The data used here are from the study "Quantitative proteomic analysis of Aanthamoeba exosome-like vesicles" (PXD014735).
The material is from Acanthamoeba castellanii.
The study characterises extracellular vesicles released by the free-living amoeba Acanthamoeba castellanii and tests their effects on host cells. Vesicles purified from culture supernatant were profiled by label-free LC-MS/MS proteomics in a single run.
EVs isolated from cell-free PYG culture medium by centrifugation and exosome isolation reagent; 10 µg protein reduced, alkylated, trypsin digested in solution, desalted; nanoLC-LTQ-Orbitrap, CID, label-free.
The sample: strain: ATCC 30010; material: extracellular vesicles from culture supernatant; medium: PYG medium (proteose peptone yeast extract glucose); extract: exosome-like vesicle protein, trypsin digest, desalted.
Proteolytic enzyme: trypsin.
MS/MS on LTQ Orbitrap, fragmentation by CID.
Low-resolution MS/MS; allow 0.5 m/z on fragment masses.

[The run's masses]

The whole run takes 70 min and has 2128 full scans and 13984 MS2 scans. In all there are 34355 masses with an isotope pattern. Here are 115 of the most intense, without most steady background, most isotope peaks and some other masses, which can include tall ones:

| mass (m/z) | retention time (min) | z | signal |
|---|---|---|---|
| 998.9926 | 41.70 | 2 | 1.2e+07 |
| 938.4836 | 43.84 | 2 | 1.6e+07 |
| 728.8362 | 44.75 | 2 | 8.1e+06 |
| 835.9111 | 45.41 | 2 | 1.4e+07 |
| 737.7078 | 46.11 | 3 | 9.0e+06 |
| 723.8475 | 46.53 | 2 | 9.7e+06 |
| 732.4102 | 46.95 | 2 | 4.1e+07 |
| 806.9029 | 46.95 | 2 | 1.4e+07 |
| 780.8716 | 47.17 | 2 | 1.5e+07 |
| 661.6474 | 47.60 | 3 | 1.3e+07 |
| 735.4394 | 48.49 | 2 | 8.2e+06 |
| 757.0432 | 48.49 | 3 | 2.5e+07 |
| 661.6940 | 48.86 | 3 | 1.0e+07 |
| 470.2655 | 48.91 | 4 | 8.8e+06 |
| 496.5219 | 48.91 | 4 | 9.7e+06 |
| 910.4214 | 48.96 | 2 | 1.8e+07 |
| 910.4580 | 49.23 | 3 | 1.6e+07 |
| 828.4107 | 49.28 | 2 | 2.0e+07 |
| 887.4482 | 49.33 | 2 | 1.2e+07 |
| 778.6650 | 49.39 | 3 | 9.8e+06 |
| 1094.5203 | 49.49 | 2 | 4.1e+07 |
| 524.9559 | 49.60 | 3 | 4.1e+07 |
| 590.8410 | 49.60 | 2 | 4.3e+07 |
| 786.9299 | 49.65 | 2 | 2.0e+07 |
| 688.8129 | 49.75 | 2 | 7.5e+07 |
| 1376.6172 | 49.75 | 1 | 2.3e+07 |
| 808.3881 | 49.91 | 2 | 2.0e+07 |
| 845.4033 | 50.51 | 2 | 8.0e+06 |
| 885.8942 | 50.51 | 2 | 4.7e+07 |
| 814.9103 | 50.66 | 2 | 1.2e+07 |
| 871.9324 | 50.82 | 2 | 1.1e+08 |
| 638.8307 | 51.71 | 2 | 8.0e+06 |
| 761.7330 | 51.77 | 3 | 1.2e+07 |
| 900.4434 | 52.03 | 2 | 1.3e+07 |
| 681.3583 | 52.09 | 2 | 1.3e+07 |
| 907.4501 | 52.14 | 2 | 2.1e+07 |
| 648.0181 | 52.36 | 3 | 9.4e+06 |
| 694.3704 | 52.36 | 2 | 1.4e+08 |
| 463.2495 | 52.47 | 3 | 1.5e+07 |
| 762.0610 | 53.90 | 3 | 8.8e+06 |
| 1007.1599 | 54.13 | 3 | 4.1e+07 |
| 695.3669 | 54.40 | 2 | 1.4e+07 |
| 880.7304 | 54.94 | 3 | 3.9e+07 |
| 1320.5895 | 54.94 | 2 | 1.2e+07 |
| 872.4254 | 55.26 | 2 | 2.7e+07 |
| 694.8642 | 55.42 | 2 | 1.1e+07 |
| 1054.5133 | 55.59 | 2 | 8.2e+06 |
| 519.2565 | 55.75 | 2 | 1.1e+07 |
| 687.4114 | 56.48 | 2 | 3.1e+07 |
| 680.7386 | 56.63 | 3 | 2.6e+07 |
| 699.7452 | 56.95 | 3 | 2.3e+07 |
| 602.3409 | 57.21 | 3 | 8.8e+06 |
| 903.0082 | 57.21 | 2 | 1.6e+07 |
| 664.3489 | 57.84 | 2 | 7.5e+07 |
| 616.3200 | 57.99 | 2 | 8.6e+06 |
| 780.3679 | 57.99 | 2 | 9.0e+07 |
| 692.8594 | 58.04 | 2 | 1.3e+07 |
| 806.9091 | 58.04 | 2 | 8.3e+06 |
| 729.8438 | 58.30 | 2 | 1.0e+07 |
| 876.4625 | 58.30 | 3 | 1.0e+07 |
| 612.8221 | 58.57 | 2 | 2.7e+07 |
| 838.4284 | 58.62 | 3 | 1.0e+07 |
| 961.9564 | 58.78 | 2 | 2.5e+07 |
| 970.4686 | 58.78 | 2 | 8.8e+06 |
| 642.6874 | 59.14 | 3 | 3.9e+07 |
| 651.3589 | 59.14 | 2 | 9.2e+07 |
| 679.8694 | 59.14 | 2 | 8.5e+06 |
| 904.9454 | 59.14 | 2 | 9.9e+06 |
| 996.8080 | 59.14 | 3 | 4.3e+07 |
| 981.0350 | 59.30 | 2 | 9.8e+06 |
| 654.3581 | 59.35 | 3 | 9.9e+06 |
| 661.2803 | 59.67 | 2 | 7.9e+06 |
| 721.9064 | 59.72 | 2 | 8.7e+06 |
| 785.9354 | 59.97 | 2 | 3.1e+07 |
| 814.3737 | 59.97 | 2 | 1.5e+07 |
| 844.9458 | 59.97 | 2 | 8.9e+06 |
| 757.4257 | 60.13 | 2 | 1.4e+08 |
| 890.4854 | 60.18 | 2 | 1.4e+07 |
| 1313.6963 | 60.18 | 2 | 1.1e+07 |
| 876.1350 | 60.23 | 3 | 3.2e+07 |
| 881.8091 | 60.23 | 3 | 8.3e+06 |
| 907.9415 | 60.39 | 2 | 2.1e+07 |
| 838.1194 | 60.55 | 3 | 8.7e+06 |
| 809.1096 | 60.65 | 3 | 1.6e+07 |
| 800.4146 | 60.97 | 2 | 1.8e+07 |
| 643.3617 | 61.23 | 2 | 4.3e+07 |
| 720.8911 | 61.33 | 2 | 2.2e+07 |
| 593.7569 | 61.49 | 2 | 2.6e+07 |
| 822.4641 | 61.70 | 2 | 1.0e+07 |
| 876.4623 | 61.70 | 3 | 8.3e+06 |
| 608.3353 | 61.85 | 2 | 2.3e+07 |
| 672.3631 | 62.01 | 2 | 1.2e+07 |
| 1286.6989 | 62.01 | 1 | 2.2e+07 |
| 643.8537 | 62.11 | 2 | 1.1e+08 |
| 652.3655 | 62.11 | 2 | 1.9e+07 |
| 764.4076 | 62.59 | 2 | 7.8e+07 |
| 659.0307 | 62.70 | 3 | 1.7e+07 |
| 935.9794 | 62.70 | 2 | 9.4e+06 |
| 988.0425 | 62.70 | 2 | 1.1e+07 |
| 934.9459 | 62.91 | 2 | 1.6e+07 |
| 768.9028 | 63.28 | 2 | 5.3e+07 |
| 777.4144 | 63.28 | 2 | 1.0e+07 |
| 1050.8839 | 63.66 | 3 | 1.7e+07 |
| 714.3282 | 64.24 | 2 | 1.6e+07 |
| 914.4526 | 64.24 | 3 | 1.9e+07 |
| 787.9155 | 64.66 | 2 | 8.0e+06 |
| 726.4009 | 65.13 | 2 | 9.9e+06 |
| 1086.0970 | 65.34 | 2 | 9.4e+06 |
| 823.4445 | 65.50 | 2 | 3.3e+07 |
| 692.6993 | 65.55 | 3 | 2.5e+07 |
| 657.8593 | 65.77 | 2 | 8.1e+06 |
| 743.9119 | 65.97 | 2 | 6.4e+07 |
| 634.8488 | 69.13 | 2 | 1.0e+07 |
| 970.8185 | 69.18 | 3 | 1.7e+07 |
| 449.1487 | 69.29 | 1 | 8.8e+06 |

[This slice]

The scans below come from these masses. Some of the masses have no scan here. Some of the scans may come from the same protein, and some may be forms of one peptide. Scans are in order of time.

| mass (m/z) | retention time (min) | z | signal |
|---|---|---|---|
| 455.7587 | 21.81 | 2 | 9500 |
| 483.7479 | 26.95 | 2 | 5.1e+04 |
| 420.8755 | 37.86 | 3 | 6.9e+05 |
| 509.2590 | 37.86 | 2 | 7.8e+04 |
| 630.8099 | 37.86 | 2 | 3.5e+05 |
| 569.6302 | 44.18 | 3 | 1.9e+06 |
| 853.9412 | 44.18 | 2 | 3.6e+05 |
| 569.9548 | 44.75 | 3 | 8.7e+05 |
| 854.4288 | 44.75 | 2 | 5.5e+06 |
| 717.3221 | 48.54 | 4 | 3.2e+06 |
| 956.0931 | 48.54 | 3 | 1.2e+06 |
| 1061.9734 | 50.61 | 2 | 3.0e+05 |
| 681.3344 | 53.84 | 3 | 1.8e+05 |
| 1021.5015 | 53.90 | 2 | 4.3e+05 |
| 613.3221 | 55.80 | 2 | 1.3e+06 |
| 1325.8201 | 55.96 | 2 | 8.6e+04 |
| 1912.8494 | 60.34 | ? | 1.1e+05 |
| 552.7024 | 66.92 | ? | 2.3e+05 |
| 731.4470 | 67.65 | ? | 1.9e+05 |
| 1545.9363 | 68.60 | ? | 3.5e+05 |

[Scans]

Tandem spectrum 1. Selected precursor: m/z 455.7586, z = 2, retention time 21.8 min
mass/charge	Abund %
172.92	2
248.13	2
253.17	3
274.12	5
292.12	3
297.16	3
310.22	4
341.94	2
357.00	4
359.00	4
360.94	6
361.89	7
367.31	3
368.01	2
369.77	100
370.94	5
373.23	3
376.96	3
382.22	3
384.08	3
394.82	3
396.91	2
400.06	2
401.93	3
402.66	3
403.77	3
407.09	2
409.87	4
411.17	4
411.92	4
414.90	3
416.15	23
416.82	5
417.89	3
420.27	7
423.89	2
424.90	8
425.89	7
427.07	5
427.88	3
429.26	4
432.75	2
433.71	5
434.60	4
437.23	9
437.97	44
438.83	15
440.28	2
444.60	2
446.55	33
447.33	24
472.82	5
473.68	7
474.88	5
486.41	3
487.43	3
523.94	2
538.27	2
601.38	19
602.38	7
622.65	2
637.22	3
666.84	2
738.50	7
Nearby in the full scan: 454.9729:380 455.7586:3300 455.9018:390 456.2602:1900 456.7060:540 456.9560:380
What it could be:
* ATHDIVVR	near certain, 99%
Protein: Acetylcholinesterase (ACA1_003110, L8GV58)
Identified fragments:
- y(2), 274.12
- b(3), 310.22
- y(6)^2, 369.77
- y(3), 373.23
- b(4), 424.90
- precursor-H2O^2, 446.55
- y(4), 486.41
- b(5), 538.27
- y(5), 601.38
- y(5)+i, 602.38
- b(6), 637.22
- y(6), 738.50

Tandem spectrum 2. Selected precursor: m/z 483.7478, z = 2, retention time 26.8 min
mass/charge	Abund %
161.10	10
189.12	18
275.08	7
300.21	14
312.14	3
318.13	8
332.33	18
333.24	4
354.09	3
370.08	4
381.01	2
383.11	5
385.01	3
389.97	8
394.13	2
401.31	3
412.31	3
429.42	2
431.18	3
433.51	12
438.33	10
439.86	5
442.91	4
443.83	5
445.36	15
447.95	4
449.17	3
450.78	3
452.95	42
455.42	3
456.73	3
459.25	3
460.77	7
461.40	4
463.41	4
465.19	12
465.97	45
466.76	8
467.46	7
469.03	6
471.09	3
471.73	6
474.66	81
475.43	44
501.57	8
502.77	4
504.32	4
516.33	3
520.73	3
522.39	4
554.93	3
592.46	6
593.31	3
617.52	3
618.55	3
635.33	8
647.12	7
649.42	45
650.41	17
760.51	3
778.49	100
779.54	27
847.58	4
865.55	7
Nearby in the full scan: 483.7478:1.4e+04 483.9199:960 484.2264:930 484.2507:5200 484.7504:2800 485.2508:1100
What it could be:
* TSEGFIGGAK	near certain, 98%
Protein: Acetylcholinesterase (ACA1_003110, L8GV58)
Identified fragments:
- a(2), 161.10
- b(2), 189.12
- b(3)-H2O, 300.21
- b(3), 318.13
- y(4), 332.33
- y(8)^2, 389.97
- y(9)^2, 433.51
- y(5), 445.36
- precursor-H2O^2, 474.66
- b(5)-H2O, 504.32
- b(5), 522.39
- y(6), 592.46
- b(6), 635.33
- y(7), 649.42
- y(7)+i, 650.41
- y(8)-H2O, 760.51
- y(8), 778.49
- y(8)+i, 779.54
- y(9), 865.55

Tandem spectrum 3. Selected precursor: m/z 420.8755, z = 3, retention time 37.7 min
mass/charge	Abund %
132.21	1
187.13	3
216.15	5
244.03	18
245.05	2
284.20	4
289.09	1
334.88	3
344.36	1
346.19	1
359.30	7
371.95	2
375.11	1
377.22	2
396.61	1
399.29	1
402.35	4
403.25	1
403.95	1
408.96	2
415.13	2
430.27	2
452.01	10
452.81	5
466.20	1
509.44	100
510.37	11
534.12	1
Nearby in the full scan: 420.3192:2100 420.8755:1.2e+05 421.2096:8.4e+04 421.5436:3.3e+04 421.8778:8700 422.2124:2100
What it could be:
* GWDAYTHVVGR	near certain, 99%
Protein: Acetylcholinesterase (ACA1_003110, L8GV58)
Identified fragments:
- b(2), 244.03
- y(5)^2, 284.20
- y(6)^2, 334.88
- b(3), 359.30
- y(8)^2, 452.01
- y(9)^2, 509.44

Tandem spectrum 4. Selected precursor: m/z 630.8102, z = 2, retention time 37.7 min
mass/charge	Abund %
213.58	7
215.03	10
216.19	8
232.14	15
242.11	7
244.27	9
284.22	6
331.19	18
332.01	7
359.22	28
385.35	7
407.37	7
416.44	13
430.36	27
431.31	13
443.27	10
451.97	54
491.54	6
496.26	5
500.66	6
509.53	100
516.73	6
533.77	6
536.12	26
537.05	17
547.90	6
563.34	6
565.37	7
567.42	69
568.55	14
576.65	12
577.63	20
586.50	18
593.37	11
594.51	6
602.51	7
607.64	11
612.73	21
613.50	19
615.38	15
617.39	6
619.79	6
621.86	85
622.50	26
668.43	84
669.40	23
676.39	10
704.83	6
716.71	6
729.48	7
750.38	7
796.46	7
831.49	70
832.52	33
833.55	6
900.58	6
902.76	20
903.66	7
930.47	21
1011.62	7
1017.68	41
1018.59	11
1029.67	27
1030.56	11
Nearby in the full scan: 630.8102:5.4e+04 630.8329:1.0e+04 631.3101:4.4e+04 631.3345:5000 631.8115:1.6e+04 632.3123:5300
The same neutral mass as scan 3, at another charge and at about the same time. The peaks in common include scan 3's b(2), b(3), y(5)^2, y(8)^2 and y(9)^2.
What it could be:
* GWDAYTHVVGR	near certain, 99%
Protein: Acetylcholinesterase (ACA1_003110, L8GV58)
Identified fragments:
- y(2), 232.14
- b(2), 244.27
- y(5)^2, 284.22
- y(3) or a(3), 331.19
- b(3), 359.22
- y(7)^2 or b(7)^2, 416.44
- y(4) or b(4), 430.36
- y(8)^2, 451.97
- y(9)^2, 509.53
- a(5), 565.37
- y(5), 567.42
- y(5)+i, 568.55
- b(5), 593.37
- y(10)^2, 602.51
- precursor-H2O^2, 621.86
- y(6), 668.43
- y(6)+i, 669.40
- b(6)-H2O, 676.39
- y(7), 831.49
- y(7)+i, 832.52
- y(8), 902.76
- y(8)+i, 903.66
- b(8), 930.47
- b(9)-H2O, 1011.62
- y(9), 1017.68
- y(9)+i, 1018.59
- b(9), 1029.67
- b(9)+i, 1030.56

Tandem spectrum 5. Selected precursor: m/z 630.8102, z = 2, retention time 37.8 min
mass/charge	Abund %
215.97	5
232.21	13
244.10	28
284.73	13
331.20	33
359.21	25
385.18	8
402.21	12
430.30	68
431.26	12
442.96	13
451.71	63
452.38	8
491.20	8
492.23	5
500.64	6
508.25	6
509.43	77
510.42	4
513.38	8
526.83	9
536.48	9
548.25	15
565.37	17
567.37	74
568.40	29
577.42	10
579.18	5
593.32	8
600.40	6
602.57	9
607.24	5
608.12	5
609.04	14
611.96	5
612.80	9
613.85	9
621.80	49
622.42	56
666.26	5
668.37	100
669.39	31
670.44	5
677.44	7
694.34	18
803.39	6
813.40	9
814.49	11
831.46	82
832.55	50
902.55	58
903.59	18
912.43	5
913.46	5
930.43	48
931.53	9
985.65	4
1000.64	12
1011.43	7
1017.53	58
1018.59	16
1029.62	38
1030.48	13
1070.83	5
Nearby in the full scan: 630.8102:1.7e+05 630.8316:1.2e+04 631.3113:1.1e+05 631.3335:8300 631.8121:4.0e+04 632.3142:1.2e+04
The same precursor as scan 4 and at about the same time. Shared peaks include that scan's y(5), y(6), y(7), y(8), y(8)^2, y(9), y(9)^2 and y(10)^2.
What it could be:
* GWDAYTHVVGR	near certain, 99%
Protein: Acetylcholinesterase (ACA1_003110, L8GV58)
Identified fragments:
- y(2), 232.21
- b(2), 244.10
- y(3) or a(3), 331.20
- b(3), 359.21
- a(4), 402.21
- y(4), 430.30
- y(4)+i, 431.26
- y(8)-H2O^2, 442.96
- y(8)^2, 451.71
- y(9)^2, 509.43
- y(5), 567.37
- y(5)+i, 568.40
- b(5), 593.32
- y(10)^2, 602.57
- precursor-H2O^2, 621.80
- a(6), 666.26
- y(6), 668.37
- y(6)+i, 669.39
- b(6), 694.34
- a(7), 803.39
- b(7)-H2O, 813.40
- y(7)-NH3, 814.49
- y(7), 831.46
- y(7)+i, 832.55
- y(8), 902.55
- y(8)+i, 903.59
- b(8)-H2O, 912.43
- b(8), 930.43
- b(8)+i, 931.53
- b(9)-H2O, 1011.43
- y(9), 1017.53
- y(9)+i, 1018.59
- b(9), 1029.62
- b(9)+i, 1030.48

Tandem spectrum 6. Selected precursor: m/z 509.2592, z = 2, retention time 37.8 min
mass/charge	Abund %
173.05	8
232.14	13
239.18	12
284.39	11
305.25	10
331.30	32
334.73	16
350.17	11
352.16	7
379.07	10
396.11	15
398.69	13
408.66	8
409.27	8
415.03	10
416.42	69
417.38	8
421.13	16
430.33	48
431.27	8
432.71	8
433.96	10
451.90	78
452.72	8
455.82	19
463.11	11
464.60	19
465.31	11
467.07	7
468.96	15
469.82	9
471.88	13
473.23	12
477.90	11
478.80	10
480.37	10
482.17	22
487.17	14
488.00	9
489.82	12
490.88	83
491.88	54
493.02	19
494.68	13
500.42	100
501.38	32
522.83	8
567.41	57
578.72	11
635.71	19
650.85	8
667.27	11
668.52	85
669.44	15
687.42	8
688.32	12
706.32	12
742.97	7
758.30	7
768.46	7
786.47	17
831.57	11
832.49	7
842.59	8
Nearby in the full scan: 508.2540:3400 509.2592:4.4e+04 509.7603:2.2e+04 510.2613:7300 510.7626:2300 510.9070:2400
Against scan 3, the neutral mass is about 243.10 Da lighter. The two peak together, so the shorter may have broken off the longer in the ion source. Shared peaks include scan 3's y(5)^2, y(6)^2 and y(8)^2.
What it could be:
* DAYTHVVGR	near certain, 99%
Protein: Acetylcholinesterase (ACA1_003110, L8GV58)
Identified fragments:
- y(2), 232.14
- y(5)^2, 284.39
- y(3), 331.30
- y(6)^2, 334.73
- b(3), 350.17
- y(7)^2, 416.42
- y(4), 430.33
- y(4)+i, 431.27
- y(8)^2, 451.90
- precursor-H2O^2, 500.42
- y(5), 567.41
- y(6), 668.52
- y(6)+i, 669.44
- b(6), 687.42
- b(7)-H2O, 768.46
- b(7), 786.47
- y(7), 831.57
- y(7)+i, 832.49

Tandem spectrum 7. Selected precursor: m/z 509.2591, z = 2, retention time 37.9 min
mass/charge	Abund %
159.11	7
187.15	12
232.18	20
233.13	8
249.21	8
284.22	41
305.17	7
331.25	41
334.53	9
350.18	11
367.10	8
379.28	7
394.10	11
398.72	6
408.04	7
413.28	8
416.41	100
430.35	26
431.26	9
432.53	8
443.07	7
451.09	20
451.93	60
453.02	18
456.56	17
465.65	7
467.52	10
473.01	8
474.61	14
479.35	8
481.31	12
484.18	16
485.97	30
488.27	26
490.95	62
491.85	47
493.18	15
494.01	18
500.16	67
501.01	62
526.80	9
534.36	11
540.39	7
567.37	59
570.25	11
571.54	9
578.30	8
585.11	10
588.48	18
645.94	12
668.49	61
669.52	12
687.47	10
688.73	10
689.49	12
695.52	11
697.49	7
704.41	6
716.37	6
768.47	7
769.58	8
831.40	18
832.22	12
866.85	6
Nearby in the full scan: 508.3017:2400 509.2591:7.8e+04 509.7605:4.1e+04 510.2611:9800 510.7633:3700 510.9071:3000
The same precursor as scan 6 and at about the same time. Shared peaks include scan 6's y(3), y(4), y(5), y(5)^2, y(6), y(7), y(7)^2 and y(8)^2.
What it could be:
* DAYTHVVGR	near certain, 99%
Protein: Acetylcholinesterase (ACA1_003110, L8GV58)
Identified fragments:
- a(2), 159.11
- b(2), 187.15
- y(2), 232.18
- y(5)^2, 284.22
- y(3), 331.25
- b(3), 350.18
- y(4)-NH3, 413.28
- y(7)^2, 416.41
- y(4), 430.35
- y(4)+i, 431.26
- b(4), 451.09
- y(8)^2, 451.93
- precursor-H2O^2, 500.16
- y(5), 567.37
- b(5)-H2O, 570.25
- b(5), 588.48
- y(6), 668.49
- y(6)+i, 669.52
- b(6), 687.47
- b(7)-H2O, 768.47
- y(7), 831.40
- y(7)+i, 832.22

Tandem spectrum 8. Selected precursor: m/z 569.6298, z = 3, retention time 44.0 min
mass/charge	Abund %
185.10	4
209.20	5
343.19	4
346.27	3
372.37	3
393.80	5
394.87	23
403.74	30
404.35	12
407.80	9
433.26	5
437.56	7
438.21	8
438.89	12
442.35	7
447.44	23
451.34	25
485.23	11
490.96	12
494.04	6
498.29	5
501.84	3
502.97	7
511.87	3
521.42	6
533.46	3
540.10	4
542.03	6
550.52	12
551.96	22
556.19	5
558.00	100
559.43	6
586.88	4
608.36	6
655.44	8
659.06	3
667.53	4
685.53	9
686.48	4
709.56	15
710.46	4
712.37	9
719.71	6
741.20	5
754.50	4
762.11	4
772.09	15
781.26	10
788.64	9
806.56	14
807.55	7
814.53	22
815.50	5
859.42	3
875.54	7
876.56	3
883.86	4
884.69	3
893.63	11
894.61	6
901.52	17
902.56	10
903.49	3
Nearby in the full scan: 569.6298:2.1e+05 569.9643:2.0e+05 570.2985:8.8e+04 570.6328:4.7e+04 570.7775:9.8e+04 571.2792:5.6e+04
What it could be:
* AHYLSIESPTSFQVK	near certain, 99%
Protein: Acetylcholinesterase (ACA1_003110, L8GV58)
Identified fragments:
- b(2), 209.20
- b(3), 372.37
- y(7)-H2O^2, 394.87
- y(7)^2, 403.74
- b(7)^2, 407.80
- y(8)^2, 447.44
- b(8)^2, 451.34
- b(4), 485.23
- b(9)-H2O^2, 490.96
- y(9)^2, 511.87
- y(4), 521.42
- b(10)^2, 550.52
- y(5), 608.36
- b(6), 685.53
- b(6)+i, 686.48
- y(6), 709.56
- y(6)+i, 710.46
- b(14)-H2O^2, 772.09
- b(14)^2, 781.26
- y(7), 806.56
- y(7)+i, 807.55
- b(7), 814.53
- b(7)+i, 815.50
- y(8), 893.63
- y(8)+i, 894.61
- b(8), 901.52
- b(8)+i, 902.56

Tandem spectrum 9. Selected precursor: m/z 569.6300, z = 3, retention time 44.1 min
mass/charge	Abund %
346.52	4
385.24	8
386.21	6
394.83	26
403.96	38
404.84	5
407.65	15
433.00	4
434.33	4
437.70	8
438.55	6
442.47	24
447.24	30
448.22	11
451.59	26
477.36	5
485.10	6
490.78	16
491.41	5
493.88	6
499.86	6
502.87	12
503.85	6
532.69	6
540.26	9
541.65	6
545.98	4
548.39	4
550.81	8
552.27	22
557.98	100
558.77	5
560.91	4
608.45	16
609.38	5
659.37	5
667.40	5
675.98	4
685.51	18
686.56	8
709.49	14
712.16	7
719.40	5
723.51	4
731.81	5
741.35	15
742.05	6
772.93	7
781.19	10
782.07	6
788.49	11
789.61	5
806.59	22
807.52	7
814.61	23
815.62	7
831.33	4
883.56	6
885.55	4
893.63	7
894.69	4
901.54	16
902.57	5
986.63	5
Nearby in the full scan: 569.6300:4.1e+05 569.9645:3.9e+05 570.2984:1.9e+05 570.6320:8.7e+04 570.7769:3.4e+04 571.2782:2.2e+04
The same precursor as scan 8 and at about the same time. Shared peaks include scan 8's b(8)^2, b(14)^2, y(5), y(6), y(7), y(7)^2, y(8) and y(8)^2.
What it could be:
* AHYLSIESPTSFQVK	near certain, 99%
Protein: Acetylcholinesterase (ACA1_003110, L8GV58)
Identified fragments:
- y(7)-H2O^2, 394.83
- y(7)^2, 403.96
- b(7)^2, 407.65
- b(8)-H2O^2, 442.47
- y(8)^2, 447.24
- b(8)^2, 451.59
- b(9)-H2O^2, 490.78
- b(9)^2, 499.86
- y(9)-H2O^2, 502.87
- y(5), 608.45
- y(5)+i, 609.38
- b(6), 685.51
- b(6)+i, 686.56
- y(6), 709.49
- b(14)^2, 781.19
- y(7)-H2O, 788.49
- y(7)-H2O+i, 789.61
- y(7), 806.59
- y(7)+i, 807.52
- b(7), 814.61
- b(7)+i, 815.62
- b(8)-H2O, 883.56
- y(8), 893.63
- y(8)+i, 894.69
- b(8), 901.54
- b(8)+i, 902.57

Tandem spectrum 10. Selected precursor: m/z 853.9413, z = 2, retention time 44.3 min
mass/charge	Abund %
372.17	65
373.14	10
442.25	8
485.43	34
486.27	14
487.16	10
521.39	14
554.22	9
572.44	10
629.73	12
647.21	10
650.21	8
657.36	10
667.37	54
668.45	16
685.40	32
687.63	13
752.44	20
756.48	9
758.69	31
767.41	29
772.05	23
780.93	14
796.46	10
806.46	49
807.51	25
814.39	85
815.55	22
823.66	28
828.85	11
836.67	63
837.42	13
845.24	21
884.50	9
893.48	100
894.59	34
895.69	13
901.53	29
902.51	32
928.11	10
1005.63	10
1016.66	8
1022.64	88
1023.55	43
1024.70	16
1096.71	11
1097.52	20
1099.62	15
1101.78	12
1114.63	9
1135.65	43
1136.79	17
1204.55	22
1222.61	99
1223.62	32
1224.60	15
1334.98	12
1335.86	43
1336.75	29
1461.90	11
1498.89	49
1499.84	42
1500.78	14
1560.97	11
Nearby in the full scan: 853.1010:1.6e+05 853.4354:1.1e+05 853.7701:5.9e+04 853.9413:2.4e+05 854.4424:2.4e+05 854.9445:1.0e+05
Same neutral mass as scan 9, at another charge and at about the same time. Shared peaks include scan 9's b(6), b(7), b(8), b(14)^2, y(7) and y(8).
What it could be:
* AHYLSIESPTSFQVK	near certain, 99%
Protein: Acetylcholinesterase (ACA1_003110, L8GV58)
Identified fragments:
- b(3), 372.17
- b(3)+i, 373.14
- b(4), 485.43
- b(4)+i, 486.27
- y(4), 521.39
- b(5)-H2O, 554.22
- b(5), 572.44
- a(6), 657.36
- b(6)-H2O or b(12)^2, 667.37
- b(6), 685.40
- b(14)^2, 780.93
- b(7)-H2O, 796.46
- y(7), 806.46
- y(7)+i, 807.51
- b(7), 814.39
- b(7)+i, 815.55
- precursor-H2O^2, 845.24
- y(8), 893.48
- y(8)+i, 894.59
- b(8), 901.53
- y(9), 1022.64
- y(9)+i, 1023.55
- b(10), 1099.62
- y(10), 1135.65
- y(10)+i, 1136.79
- y(11), 1222.61
- y(11)+i, 1223.62
- y(12), 1335.86
- y(12)+i, 1336.75
- b(13), 1461.90
- y(13), 1498.89
- y(13)+i, 1499.84
- b(14), 1560.97

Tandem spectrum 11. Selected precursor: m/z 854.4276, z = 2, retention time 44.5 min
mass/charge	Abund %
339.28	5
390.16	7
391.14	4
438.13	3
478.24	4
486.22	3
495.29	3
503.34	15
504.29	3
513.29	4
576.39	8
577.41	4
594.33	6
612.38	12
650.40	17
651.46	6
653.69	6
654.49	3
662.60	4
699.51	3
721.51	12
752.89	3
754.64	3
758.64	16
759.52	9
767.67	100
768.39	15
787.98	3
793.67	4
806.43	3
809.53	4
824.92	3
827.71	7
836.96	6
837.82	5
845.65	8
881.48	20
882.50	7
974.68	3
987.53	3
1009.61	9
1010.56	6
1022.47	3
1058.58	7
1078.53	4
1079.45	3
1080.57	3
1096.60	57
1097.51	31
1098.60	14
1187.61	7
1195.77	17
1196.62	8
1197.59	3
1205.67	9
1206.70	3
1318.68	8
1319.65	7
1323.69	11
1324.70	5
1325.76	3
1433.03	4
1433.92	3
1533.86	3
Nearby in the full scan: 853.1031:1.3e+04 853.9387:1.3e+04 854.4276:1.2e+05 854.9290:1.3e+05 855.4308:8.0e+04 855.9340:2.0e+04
What it could be:
* SSPIQVSQC(+57.02)AFLNTR	near certain, 99%
Protein: Acetylcholinesterase (ACA1_003110, L8GV58)
Identified fragments:
- y(3), 390.16
- b(5)-H2O, 495.29
- y(4), 503.34
- y(4)+i, 504.29
- b(5), 513.29
- b(6)-H2O, 594.33
- b(6), 612.38
- y(5), 650.40
- y(5)+i, 651.46
- b(7), 699.51
- y(6), 721.51
- y(13)-H2O^2, 758.64
- y(13)^2, 767.67
- b(8)-H2O, 809.53
- precursor-H2O^2, 845.65
- y(7), 881.48
- y(7)+i, 882.50
- b(9), 987.53
- y(8), 1009.61
- y(8)+i, 1010.56
- b(10), 1058.58
- y(9)-H2O, 1078.53
- y(9)-H2O+i, 1079.45
- y(9), 1096.60
- y(9)+i, 1097.51
- b(11)-H2O, 1187.61
- y(10), 1195.77
- y(10)+i, 1196.62
- b(11), 1205.67
- b(11)+i, 1206.70
- b(12), 1318.68
- b(12)+i, 1319.65
- y(11), 1323.69
- y(11)+i, 1324.70

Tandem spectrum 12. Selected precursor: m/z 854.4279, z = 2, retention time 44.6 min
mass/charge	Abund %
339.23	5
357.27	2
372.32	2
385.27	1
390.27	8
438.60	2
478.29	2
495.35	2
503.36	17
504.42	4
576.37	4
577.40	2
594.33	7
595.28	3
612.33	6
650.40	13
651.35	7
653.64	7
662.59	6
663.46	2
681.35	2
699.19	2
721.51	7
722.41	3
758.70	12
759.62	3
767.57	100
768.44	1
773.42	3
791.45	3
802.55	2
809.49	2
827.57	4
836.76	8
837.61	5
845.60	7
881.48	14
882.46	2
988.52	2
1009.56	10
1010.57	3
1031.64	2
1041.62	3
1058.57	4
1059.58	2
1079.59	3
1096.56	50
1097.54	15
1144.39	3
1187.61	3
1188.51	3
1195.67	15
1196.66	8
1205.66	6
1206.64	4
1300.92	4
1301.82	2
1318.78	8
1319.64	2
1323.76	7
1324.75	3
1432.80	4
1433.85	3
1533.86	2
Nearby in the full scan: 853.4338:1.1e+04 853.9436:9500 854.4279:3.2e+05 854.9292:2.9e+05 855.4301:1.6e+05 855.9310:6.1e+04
Same precursor as scan 11 and at about the same time. Recurring here: that scan's y(5), y(6), y(7), y(8), y(9), y(10), y(11) and y(13)^2.
What it could be:
* SSPIQVSQC(+57.02)AFLNTR	near certain, 99%
Protein: Acetylcholinesterase (ACA1_003110, L8GV58)
Identified fragments:
- b(4), 385.27
- y(3), 390.27
- b(5)-H2O, 495.35
- y(4), 503.36
- y(4)+i, 504.42
- b(6)-H2O, 594.33
- b(6), 612.33
- y(5), 650.40
- y(5)+i, 651.35
- y(11)^2, 662.59
- b(7)-H2O, 681.35
- y(6), 721.51
- y(6)+i, 722.41
- y(13)-H2O^2, 758.70
- y(13)^2, 767.57
- b(8)-H2O, 809.49
- b(8), 827.57
- precursor-H2O^2, 845.60
- y(7), 881.48
- y(7)+i, 882.46
- y(8), 1009.56
- y(8)+i, 1010.57
- b(10)-NH3, 1041.62
- b(10), 1058.57
- b(10)+i, 1059.58
- y(9)-NH3, 1079.59
- y(9), 1096.56
- y(9)+i, 1097.54
- b(11)-H2O, 1187.61
- y(10), 1195.67
- y(10)+i, 1196.66
- b(11), 1205.66
- b(11)+i, 1206.64
- b(12), 1318.78
- b(12)+i, 1319.64
- y(11), 1323.76
- y(11)+i, 1324.75
- b(13), 1432.80
- b(13)+i, 1433.85

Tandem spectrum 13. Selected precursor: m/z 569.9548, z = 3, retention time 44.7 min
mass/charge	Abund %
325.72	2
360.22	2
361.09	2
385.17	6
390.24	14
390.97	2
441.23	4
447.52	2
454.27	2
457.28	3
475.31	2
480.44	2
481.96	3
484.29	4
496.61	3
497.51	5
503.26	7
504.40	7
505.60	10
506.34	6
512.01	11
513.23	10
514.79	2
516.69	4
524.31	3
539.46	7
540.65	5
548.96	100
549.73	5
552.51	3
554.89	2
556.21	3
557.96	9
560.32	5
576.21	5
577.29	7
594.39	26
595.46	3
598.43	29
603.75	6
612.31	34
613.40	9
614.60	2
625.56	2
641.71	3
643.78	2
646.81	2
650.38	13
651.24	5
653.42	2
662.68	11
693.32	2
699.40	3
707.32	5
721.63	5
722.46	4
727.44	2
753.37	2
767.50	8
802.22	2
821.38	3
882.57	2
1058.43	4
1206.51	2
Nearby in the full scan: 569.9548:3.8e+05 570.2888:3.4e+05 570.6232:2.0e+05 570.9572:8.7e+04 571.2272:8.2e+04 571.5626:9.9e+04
The same neutral mass as scan 12, in a different charge state and at about the same time. Recurring here: scan 12's b(4), b(6), b(10), y(3), y(4), y(5) and y(11)^2.
What it could be:
* SSPIQVSQC(+57.02)AFLNTR	near certain, 99%
Protein: Acetylcholinesterase (ACA1_003110, L8GV58)
Identified fragments:
- b(4), 385.17
- y(3), 390.24
- y(7)^2, 441.23
- y(4), 503.26
- y(8)^2, 505.60
- y(9)^2, 548.96
- b(11)-H2O^2 or b(6)-H2O, 594.39
- y(10)^2, 598.43
- b(6), 612.31
- b(6)+i, 613.40
- y(5), 650.38
- y(5)+i, 651.24
- y(11)^2, 662.68
- b(7), 699.40
- y(13)^2 or b(14)^2, 767.50
- b(10), 1058.43

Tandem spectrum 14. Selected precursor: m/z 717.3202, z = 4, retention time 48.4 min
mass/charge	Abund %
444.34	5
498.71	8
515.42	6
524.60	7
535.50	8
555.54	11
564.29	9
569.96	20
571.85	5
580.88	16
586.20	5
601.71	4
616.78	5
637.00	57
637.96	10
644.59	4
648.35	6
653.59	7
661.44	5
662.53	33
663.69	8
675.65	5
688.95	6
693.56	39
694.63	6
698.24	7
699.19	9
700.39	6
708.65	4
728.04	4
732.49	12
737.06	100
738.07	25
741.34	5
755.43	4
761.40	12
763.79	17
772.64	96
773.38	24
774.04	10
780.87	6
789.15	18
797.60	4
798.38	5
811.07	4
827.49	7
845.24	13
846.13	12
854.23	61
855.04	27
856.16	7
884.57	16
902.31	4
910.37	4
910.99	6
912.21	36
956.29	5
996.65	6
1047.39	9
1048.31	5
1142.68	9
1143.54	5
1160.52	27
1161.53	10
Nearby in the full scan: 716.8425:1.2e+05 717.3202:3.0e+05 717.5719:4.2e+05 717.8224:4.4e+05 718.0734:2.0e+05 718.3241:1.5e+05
What it could be:
* TDNGPTGEDC(+57.02)LYASIYLPHSFEHDK	near certain, 99%
Protein: Acetylcholinesterase (ACA1_003110, L8GV58)
Identified fragments:
- y(8)^2, 498.71
- y(9)^2, 555.54
- y(14)^3, 569.96
- b(6), 586.20
- y(10)^2, 637.00
- b(12)^2, 662.53
- y(11)^2, 693.56
- y(17)^3, 699.19
- b(14)-H2O^2, 732.49
- y(12)^2, 737.06
- b(14)^2, 741.34
- y(19)^3, 761.40
- y(13)^2, 772.64
- y(14)^2, 854.23
- y(8), 996.65
- b(10), 1047.39
- b(11), 1160.52
- b(11)+i, 1161.53

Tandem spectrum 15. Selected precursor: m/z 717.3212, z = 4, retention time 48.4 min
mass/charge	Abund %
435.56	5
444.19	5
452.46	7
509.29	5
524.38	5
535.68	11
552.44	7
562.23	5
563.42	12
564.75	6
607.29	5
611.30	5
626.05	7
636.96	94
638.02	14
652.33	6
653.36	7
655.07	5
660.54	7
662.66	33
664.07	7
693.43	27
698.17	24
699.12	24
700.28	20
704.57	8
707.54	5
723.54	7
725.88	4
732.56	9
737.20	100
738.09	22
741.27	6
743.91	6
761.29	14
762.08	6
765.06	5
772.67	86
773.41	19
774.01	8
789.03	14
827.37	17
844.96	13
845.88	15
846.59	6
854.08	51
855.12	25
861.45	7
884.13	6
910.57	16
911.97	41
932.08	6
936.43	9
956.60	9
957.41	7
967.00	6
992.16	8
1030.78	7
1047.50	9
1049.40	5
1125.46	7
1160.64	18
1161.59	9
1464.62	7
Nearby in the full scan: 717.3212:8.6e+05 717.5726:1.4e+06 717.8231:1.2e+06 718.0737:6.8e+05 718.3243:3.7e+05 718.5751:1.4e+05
The same precursor as scan 14 and at about the same time. Shared peaks include that scan's b(12)^2, b(14)^2, y(10)^2, y(12)^2, y(13)^2, y(14)^2, y(17)^3 and y(19)^3.
What it could be:
* TDNGPTGEDC(+57.02)LYASIYLPHSFEHDK	near certain, 99%
Protein: Acetylcholinesterase (ACA1_003110, L8GV58)
Identified fragments:
- y(10)^2, 636.96
- b(12)-H2O^2, 653.36
- b(12)^2, 662.66
- b(13)^2, 698.17
- y(17)^3, 699.12
- b(14)-H2O^2, 732.56
- y(12)^2, 737.20
- b(14)^2, 741.27
- y(19)^3, 761.29
- y(13)^2, 772.67
- b(15)-H2O^2 or y(20)-H2O^3, 789.03
- y(21)^3, 827.37
- y(14)-H2O^2, 844.96
- y(14)^2, 854.08
- y(15)^2, 910.57
- b(10), 1047.50
- b(11), 1160.64
- b(11)+i, 1161.59

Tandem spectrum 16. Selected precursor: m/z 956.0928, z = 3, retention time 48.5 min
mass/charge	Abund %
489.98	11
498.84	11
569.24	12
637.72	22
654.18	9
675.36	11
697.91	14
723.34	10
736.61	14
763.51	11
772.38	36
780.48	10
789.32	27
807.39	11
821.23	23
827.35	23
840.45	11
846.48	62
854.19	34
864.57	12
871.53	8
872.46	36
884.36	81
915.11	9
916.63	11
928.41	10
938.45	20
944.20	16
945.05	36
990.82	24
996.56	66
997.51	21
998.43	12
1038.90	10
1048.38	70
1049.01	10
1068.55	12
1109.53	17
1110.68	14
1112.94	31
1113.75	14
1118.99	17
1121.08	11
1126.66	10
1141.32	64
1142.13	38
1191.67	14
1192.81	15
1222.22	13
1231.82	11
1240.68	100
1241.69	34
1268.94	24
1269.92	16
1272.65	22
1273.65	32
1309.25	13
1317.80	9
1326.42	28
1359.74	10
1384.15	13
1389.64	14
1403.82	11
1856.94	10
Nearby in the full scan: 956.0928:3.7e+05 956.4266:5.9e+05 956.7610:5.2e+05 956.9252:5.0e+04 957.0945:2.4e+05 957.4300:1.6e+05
The same neutral mass as scan 15, in a different charge state and at about the same time. The peaks in common include scan 15's b(13)^2, y(14)^2 and y(21)^3.
What it could be:
* TDNGPTGEDC(+57.02)LYASIYLPHSFEHDK	near certain, 99%
Protein: Acetylcholinesterase (ACA1_003110, L8GV58)
Identified fragments:
- y(8)^2, 498.84
- b(6)-NH3, 569.24
- y(5), 675.36
- b(13)^2, 697.91
- y(13)-H2O^2, 763.51
- b(8) or y(13)^2, 772.38
- y(21)^3, 827.35
- y(22)^3, 846.48
- y(14)^2, 854.19
- y(23)^3, 884.36
- y(16)^2, 990.82
- y(8), 996.56
- y(8)+i, 997.51
- y(17)^2, 1048.38
- y(9), 1109.53
- y(9)+i, 1110.68
- y(18)^2, 1112.94
- y(19)^2, 1141.32
- y(20)^2, 1191.67
- y(22)^2, 1268.94
- y(10), 1272.65

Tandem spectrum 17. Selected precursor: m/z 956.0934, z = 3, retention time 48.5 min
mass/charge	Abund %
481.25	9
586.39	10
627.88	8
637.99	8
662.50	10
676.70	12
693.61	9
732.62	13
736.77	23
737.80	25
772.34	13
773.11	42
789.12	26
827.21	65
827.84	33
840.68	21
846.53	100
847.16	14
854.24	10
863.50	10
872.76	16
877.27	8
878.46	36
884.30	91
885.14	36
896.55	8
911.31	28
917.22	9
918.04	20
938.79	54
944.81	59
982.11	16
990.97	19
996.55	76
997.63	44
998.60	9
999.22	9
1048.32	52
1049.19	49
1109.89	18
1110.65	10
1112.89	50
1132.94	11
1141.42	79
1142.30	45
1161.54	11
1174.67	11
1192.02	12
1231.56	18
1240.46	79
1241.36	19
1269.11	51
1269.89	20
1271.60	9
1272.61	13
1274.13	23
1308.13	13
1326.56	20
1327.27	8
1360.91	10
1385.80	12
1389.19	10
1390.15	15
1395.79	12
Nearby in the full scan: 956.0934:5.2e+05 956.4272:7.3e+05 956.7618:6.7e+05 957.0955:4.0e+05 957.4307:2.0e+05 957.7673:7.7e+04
The same precursor as scan 16 and at about the same time. Recurring here: scan 16's y(10), y(14)^2, y(17)^2, y(18)^2, y(19)^2, y(20)^2, y(21)^3 and y(23)^3.
What it could be:
* TDNGPTGEDC(+57.02)LYASIYLPHSFEHDK	near certain, 99%
Protein: Acetylcholinesterase (ACA1_003110, L8GV58)
Identified fragments:
- b(6), 586.39
- b(12)^2, 662.50
- y(12)^2, 736.77
- b(8) or y(13)^2, 772.34
- y(21)^3, 827.21
- y(14)^2, 854.24
- y(23)^3, 884.30
- y(8), 996.55
- y(8)+i, 997.63
- y(17)^2, 1048.32
- y(18)^2, 1112.89
- y(19)^2, 1141.42
- y(20)^2, 1192.02
- y(21)^2, 1240.46
- y(10), 1272.61
- b(24)^2, 1360.91
- y(11), 1385.80

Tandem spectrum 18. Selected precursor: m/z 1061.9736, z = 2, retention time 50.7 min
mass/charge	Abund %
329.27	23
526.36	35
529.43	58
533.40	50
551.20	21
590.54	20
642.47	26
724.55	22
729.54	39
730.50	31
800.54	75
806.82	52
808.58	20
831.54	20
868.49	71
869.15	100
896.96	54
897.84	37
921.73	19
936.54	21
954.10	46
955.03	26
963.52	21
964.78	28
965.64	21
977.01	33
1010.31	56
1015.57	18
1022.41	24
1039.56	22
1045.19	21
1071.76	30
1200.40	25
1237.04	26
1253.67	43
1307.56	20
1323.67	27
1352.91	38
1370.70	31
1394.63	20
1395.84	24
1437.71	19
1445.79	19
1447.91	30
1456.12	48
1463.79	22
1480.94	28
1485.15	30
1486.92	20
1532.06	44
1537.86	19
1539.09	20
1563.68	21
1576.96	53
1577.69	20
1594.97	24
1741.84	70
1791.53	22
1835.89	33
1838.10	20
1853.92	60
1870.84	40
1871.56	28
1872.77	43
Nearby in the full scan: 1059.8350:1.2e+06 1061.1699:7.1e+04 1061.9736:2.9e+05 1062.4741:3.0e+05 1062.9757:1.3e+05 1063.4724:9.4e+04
Compared with scan 17, the neutral mass is about 743.33 Da lighter. Shifted by that mass, divided by the ion's charge: scan 17's y(10) to 529.43 (y(4) here), y(11) to 642.47 (y(5) here), y(21)^2 to 868.49 (y(15)^2 here).
What it could be:
* TDNGPTGEDC(+57.02)LYASIYLPH	near certain, 99%
Protein: Acetylcholinesterase (ACA1_003110, L8GV58)
Identified fragments:
- y(4), 529.43
- y(5), 642.47
- y(6), 729.54
- y(7), 800.54
- y(15)^2, 868.49
- y(16)^2, 896.96
- y(17)^2, 954.10
- y(8), 963.52
- b(12), 1323.67
- b(13), 1394.63
- b(14)-H2O, 1463.79
- y(12), 1480.94
- y(13), 1537.86
- b(15)-NH3, 1577.69
- b(15), 1594.97
- b(17), 1870.84

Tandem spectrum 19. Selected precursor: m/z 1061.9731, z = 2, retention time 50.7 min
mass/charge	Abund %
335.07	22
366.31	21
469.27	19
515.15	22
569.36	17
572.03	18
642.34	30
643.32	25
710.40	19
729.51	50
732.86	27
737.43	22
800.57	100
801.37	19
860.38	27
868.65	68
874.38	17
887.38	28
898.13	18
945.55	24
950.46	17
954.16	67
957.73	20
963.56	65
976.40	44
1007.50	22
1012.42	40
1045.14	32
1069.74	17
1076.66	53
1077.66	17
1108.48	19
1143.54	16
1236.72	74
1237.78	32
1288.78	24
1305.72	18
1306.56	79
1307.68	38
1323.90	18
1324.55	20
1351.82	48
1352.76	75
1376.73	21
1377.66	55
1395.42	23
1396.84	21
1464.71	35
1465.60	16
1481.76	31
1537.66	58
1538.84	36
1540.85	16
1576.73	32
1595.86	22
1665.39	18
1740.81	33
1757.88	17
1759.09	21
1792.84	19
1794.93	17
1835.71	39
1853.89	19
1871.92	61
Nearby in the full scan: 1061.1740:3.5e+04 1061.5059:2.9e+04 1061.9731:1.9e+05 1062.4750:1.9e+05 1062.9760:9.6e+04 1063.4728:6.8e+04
Same precursor as scan 18 and at about the same time. The peaks in common include that scan's y(5), y(6), y(7), y(8), y(13), y(15)^2 and y(17)^2.
What it could be:
* TDNGPTGEDC(+57.02)LYASIYLPH	near certain, 99%
Protein: Acetylcholinesterase (ACA1_003110, L8GV58)
Identified fragments:
- y(3), 366.31
- b(6)-NH3, 569.36
- y(5), 642.34
- b(7), 643.32
- y(6), 729.51
- y(7), 800.57
- y(15)^2, 868.65
- b(9), 887.38
- y(8)-H2O, 945.55
- y(17)^2, 954.16
- y(8), 963.56
- y(9), 1076.66
- y(9)+i, 1077.66
- b(11)-NH3, 1143.54
- y(10), 1236.72
- y(10)+i, 1237.78
- b(12)-NH3, 1306.56
- b(12)-NH3+i, 1307.68
- y(11), 1351.82
- b(13)-H2O, 1376.73
- b(13)-NH3, 1377.66
- b(14)-NH3, 1464.71
- b(14)-NH3+i, 1465.60
- b(14), 1481.76
- y(13), 1537.66
- y(13)+i, 1538.84
- b(15)-H2O, 1576.73
- b(16)-NH3, 1740.81
- b(16), 1757.88
- y(16), 1792.84
- b(17)-NH3, 1853.89

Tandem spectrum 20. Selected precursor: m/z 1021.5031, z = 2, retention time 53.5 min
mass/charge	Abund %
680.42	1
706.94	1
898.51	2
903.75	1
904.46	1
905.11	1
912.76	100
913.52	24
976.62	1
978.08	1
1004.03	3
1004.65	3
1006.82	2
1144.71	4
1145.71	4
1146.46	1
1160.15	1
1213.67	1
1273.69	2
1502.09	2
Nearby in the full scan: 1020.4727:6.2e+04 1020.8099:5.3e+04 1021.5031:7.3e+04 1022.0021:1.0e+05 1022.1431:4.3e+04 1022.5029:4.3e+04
What it could be:
* FAPPQEVEPWEGVLNSSR	toss-up, 60%
Protein: Acetylcholinesterase (ACA1_003110, L8GV58), if the peptide is right
Identified fragments:
- y(16)^2, 912.76
- y(10), 1144.71

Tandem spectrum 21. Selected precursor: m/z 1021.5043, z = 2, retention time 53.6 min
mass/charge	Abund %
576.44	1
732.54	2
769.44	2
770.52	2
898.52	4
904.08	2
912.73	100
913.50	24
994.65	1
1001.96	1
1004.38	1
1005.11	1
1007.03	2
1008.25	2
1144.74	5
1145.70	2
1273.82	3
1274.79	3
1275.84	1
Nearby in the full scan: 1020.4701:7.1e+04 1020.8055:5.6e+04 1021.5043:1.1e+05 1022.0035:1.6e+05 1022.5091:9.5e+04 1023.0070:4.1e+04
What it could be:
* FAPPQEVEPWEGVLNSSR	very likely, 90%
Protein: Acetylcholinesterase (ACA1_003110, L8GV58)
Identified fragments:
- y(5), 576.44
- y(7), 732.54
- b(8), 898.52
- y(16)^2, 912.73
- y(10), 1144.74
- y(10)+i, 1145.70
- y(11), 1273.82

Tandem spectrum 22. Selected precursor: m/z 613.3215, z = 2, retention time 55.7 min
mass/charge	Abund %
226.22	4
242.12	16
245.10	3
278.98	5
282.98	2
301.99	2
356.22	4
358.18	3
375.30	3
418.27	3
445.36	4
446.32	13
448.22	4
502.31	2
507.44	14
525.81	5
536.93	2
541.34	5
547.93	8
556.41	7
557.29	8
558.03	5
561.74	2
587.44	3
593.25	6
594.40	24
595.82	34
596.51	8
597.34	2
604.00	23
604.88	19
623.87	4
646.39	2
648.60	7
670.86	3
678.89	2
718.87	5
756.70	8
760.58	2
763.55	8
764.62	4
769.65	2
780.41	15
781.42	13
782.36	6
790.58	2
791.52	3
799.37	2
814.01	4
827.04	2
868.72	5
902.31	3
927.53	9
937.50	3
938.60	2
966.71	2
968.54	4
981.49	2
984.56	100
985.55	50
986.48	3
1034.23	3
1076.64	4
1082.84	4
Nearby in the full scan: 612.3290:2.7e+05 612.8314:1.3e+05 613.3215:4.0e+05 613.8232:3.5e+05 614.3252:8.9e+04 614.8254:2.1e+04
What it could be:
* LQGFWSAFAAK	near certain, 99%
Protein: Acetylcholinesterase (ACA1_003110, L8GV58)
Identified fragments:
- b(2), 242.12
- b(4), 446.32
- y(5), 507.44
- y(10)-H2O^2, 547.93
- y(6), 594.40
- y(7), 780.41
- b(7), 790.58
- y(8), 927.53
- b(8), 937.50
- b(8)+i, 938.60
- y(9), 984.56
- y(9)+i, 985.55

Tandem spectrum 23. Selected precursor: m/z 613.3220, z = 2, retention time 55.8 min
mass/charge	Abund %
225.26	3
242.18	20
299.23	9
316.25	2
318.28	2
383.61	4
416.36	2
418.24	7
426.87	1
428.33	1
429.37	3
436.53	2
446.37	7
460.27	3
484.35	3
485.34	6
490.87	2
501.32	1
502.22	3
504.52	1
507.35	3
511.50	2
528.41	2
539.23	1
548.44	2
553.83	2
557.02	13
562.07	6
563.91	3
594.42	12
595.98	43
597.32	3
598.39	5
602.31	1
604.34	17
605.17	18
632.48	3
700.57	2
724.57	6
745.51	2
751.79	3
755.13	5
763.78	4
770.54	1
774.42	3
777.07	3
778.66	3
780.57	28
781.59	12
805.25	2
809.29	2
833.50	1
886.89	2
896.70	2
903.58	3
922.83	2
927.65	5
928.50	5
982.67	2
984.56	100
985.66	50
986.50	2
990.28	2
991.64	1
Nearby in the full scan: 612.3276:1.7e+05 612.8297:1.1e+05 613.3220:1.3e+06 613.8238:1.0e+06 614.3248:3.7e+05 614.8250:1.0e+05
Same precursor as scan 22 and at about the same time. The peaks in common include scan 22's b(2), b(4), y(5), y(6), y(7), y(8) and y(9).
What it could be:
* LQGFWSAFAAK	near certain, 99%
Protein: Acetylcholinesterase (ACA1_003110, L8GV58)
Identified fragments:
- b(2)-NH3, 225.26
- b(2), 242.18
- b(3), 299.23
- b(4)-NH3, 429.37
- b(4), 446.37
- y(5), 507.35
- y(10)^2, 557.02
- y(6), 594.42
- precursor-H2O^2, 604.34
- precursor-NH3^2, 605.17
- b(5), 632.48
- y(7), 780.57
- y(7)+i, 781.59
- y(8), 927.65
- y(9), 984.56
- y(9)+i, 985.66

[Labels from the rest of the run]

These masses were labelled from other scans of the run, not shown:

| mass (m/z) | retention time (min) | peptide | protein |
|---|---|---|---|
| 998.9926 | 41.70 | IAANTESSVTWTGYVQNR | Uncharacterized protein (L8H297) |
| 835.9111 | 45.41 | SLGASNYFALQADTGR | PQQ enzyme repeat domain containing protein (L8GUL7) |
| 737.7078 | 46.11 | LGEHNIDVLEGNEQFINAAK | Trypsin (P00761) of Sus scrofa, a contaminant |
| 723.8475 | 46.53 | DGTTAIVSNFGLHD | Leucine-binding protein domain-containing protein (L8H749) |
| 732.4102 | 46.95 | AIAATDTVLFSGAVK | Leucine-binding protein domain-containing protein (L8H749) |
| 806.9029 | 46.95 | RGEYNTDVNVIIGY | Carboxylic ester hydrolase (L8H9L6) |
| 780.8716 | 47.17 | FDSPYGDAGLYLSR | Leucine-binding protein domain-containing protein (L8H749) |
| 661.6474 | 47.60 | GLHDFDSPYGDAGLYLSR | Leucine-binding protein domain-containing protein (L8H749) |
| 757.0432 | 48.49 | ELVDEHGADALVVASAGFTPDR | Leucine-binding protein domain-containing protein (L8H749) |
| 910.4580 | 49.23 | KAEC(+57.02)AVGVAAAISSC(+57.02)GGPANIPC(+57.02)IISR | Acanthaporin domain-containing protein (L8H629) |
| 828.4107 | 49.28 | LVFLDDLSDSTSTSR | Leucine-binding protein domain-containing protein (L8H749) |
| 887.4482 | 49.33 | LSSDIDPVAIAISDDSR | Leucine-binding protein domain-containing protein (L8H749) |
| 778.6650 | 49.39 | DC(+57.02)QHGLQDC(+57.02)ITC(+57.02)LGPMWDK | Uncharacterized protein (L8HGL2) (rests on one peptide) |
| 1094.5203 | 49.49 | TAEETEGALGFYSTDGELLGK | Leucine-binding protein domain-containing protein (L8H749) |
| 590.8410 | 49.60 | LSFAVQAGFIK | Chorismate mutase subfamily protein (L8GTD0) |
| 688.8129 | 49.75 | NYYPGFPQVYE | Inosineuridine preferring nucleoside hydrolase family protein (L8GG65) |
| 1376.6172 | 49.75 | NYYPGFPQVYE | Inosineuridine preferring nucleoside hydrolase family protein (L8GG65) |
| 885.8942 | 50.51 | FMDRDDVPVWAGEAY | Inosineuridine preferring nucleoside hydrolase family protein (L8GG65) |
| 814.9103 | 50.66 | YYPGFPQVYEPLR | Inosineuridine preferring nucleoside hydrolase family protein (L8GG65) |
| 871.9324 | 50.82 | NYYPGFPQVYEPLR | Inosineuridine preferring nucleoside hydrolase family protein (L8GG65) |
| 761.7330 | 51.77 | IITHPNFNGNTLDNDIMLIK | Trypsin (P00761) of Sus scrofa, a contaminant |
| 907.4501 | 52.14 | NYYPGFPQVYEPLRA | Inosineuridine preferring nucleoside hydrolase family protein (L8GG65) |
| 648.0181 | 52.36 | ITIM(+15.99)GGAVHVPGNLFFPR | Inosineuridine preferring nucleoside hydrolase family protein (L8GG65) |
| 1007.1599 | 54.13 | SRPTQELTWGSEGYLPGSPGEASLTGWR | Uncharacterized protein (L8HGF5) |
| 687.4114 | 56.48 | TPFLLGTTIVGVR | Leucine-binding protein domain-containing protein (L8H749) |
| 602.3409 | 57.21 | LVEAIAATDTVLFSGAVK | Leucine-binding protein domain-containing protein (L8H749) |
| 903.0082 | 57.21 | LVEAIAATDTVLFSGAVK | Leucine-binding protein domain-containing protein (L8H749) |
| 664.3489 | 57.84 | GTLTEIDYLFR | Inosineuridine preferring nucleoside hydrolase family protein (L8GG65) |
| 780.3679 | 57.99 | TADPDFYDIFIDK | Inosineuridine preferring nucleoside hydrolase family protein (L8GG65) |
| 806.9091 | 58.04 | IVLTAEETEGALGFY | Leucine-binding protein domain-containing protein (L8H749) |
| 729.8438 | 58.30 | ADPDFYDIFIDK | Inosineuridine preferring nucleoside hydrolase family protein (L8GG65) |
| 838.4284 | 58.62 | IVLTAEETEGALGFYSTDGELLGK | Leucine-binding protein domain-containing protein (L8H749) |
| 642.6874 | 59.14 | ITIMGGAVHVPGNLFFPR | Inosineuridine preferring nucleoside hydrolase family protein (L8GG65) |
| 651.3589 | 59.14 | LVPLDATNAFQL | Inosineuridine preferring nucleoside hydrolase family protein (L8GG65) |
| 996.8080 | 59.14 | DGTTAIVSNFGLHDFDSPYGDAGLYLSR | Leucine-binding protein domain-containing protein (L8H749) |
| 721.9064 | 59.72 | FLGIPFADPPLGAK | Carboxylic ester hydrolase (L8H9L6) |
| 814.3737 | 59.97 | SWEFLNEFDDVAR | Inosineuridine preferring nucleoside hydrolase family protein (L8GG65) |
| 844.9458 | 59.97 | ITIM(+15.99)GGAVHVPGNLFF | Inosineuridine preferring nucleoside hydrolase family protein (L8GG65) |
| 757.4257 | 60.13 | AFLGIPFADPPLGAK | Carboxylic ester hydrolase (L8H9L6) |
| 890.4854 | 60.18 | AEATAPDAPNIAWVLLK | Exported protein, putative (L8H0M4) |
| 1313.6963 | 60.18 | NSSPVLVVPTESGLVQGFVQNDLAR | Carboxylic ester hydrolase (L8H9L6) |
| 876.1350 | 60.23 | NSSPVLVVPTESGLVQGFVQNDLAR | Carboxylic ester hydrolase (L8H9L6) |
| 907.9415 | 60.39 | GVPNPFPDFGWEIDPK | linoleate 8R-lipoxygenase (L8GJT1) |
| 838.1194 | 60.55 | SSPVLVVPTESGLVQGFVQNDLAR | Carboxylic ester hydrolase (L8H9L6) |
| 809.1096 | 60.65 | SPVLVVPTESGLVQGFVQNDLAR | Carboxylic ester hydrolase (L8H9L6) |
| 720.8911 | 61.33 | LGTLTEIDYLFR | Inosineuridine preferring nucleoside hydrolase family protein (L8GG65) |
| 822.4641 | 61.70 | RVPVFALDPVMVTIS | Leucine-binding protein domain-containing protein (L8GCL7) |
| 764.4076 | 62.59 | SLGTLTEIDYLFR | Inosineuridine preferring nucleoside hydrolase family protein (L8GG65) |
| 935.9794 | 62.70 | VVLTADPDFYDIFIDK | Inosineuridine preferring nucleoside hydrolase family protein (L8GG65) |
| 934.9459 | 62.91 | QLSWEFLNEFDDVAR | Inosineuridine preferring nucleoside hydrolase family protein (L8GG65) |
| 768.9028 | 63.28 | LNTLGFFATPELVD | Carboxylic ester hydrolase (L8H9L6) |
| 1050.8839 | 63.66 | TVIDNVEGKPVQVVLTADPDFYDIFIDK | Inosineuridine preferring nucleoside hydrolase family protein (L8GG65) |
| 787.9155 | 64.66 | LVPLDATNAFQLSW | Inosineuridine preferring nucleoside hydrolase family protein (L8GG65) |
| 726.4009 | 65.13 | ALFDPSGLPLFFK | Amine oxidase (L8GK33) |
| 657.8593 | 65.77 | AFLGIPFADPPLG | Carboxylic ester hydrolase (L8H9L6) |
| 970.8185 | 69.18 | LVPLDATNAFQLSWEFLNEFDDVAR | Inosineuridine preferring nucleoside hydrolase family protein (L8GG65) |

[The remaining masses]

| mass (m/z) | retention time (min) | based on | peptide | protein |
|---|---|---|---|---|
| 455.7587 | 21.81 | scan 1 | ATHDIVVR | Acetylcholinesterase (L8GV58) |
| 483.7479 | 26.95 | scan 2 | TSEGFIGGAK | Acetylcholinesterase (L8GV58) |
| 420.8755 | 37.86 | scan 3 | GWDAYTHVVGR | Acetylcholinesterase (L8GV58) |
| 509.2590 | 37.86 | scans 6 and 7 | DAYTHVVGR | Acetylcholinesterase (L8GV58) |
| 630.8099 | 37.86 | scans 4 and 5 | GWDAYTHVVGR | Acetylcholinesterase (L8GV58) |
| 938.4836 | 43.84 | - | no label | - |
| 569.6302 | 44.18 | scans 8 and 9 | AHYLSIESPTSFQVK | Acetylcholinesterase (L8GV58) |
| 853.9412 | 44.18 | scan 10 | AHYLSIESPTSFQVK | Acetylcholinesterase (L8GV58) |
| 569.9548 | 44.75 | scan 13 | SSPIQVSQC(+57.02)AFLNTR | Acetylcholinesterase (L8GV58) |
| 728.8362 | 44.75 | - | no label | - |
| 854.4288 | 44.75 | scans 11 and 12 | SSPIQVSQC(+57.02)AFLNTR | Acetylcholinesterase (L8GV58) |
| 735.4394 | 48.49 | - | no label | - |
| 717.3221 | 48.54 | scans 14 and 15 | TDNGPTGEDC(+57.02)LYASIYLPHSFEHDK | Acetylcholinesterase (L8GV58) |
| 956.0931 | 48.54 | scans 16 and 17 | TDNGPTGEDC(+57.02)LYASIYLPHSFEHDK | Acetylcholinesterase (L8GV58) |
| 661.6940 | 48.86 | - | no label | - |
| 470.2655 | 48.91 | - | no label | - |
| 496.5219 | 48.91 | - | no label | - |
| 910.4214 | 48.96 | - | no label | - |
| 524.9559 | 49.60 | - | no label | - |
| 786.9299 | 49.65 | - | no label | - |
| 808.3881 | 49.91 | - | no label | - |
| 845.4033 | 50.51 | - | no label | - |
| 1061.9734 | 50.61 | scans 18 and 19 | TDNGPTGEDC(+57.02)LYASIYLPH | Acetylcholinesterase (L8GV58) |
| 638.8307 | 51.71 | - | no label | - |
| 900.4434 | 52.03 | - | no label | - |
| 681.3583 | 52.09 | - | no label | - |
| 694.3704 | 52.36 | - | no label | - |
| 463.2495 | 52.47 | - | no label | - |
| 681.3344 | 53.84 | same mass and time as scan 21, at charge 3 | FAPPQEVEPWEGVLNSSR | Acetylcholinesterase (L8GV58) |
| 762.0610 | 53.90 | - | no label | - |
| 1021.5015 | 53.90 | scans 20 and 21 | FAPPQEVEPWEGVLNSSR | Acetylcholinesterase (L8GV58) |
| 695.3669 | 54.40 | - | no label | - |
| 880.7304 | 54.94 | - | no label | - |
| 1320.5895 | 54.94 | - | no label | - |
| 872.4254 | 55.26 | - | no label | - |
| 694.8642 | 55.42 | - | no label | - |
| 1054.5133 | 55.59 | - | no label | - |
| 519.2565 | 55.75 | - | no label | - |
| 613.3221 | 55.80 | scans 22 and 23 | LQGFWSAFAAK | Acetylcholinesterase (L8GV58) |
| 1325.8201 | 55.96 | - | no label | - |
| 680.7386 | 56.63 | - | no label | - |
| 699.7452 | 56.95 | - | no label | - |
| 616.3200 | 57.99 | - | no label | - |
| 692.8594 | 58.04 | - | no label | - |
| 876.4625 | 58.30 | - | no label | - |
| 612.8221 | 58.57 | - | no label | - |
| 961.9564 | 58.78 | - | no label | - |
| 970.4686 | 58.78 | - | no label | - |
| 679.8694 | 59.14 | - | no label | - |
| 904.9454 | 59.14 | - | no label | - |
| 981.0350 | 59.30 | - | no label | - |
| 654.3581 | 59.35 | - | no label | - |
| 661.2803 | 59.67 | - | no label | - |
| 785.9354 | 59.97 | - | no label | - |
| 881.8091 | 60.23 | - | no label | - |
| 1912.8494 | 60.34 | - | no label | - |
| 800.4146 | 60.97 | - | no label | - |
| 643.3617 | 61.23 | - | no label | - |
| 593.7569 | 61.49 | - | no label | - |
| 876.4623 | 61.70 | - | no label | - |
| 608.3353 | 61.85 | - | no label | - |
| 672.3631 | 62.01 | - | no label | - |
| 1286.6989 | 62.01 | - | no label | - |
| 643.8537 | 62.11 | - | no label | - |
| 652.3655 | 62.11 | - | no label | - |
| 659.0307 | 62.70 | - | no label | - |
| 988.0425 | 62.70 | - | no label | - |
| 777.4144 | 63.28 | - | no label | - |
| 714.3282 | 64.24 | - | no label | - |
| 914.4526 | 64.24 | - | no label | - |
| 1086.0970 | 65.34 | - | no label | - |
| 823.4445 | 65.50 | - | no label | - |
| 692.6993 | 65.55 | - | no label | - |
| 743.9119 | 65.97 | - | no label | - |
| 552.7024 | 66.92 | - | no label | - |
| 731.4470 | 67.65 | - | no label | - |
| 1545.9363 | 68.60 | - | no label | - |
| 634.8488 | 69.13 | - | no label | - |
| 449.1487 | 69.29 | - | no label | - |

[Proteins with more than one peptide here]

- Scans 1, 2, 3, 4, 5, 6, 7, 8, 9, 10, 11, 12, 13, 14, 15, 16, 17, 18, 19, 21, 22 and 23: 10 peptides of Acetylcholinesterase (ACA1_003110, L8GV58). These scans cover residues 25-42, 64-81, 91-115, 190-200, 207-217 and 221-250 of its 251 residues. Scan 20 may belong here too.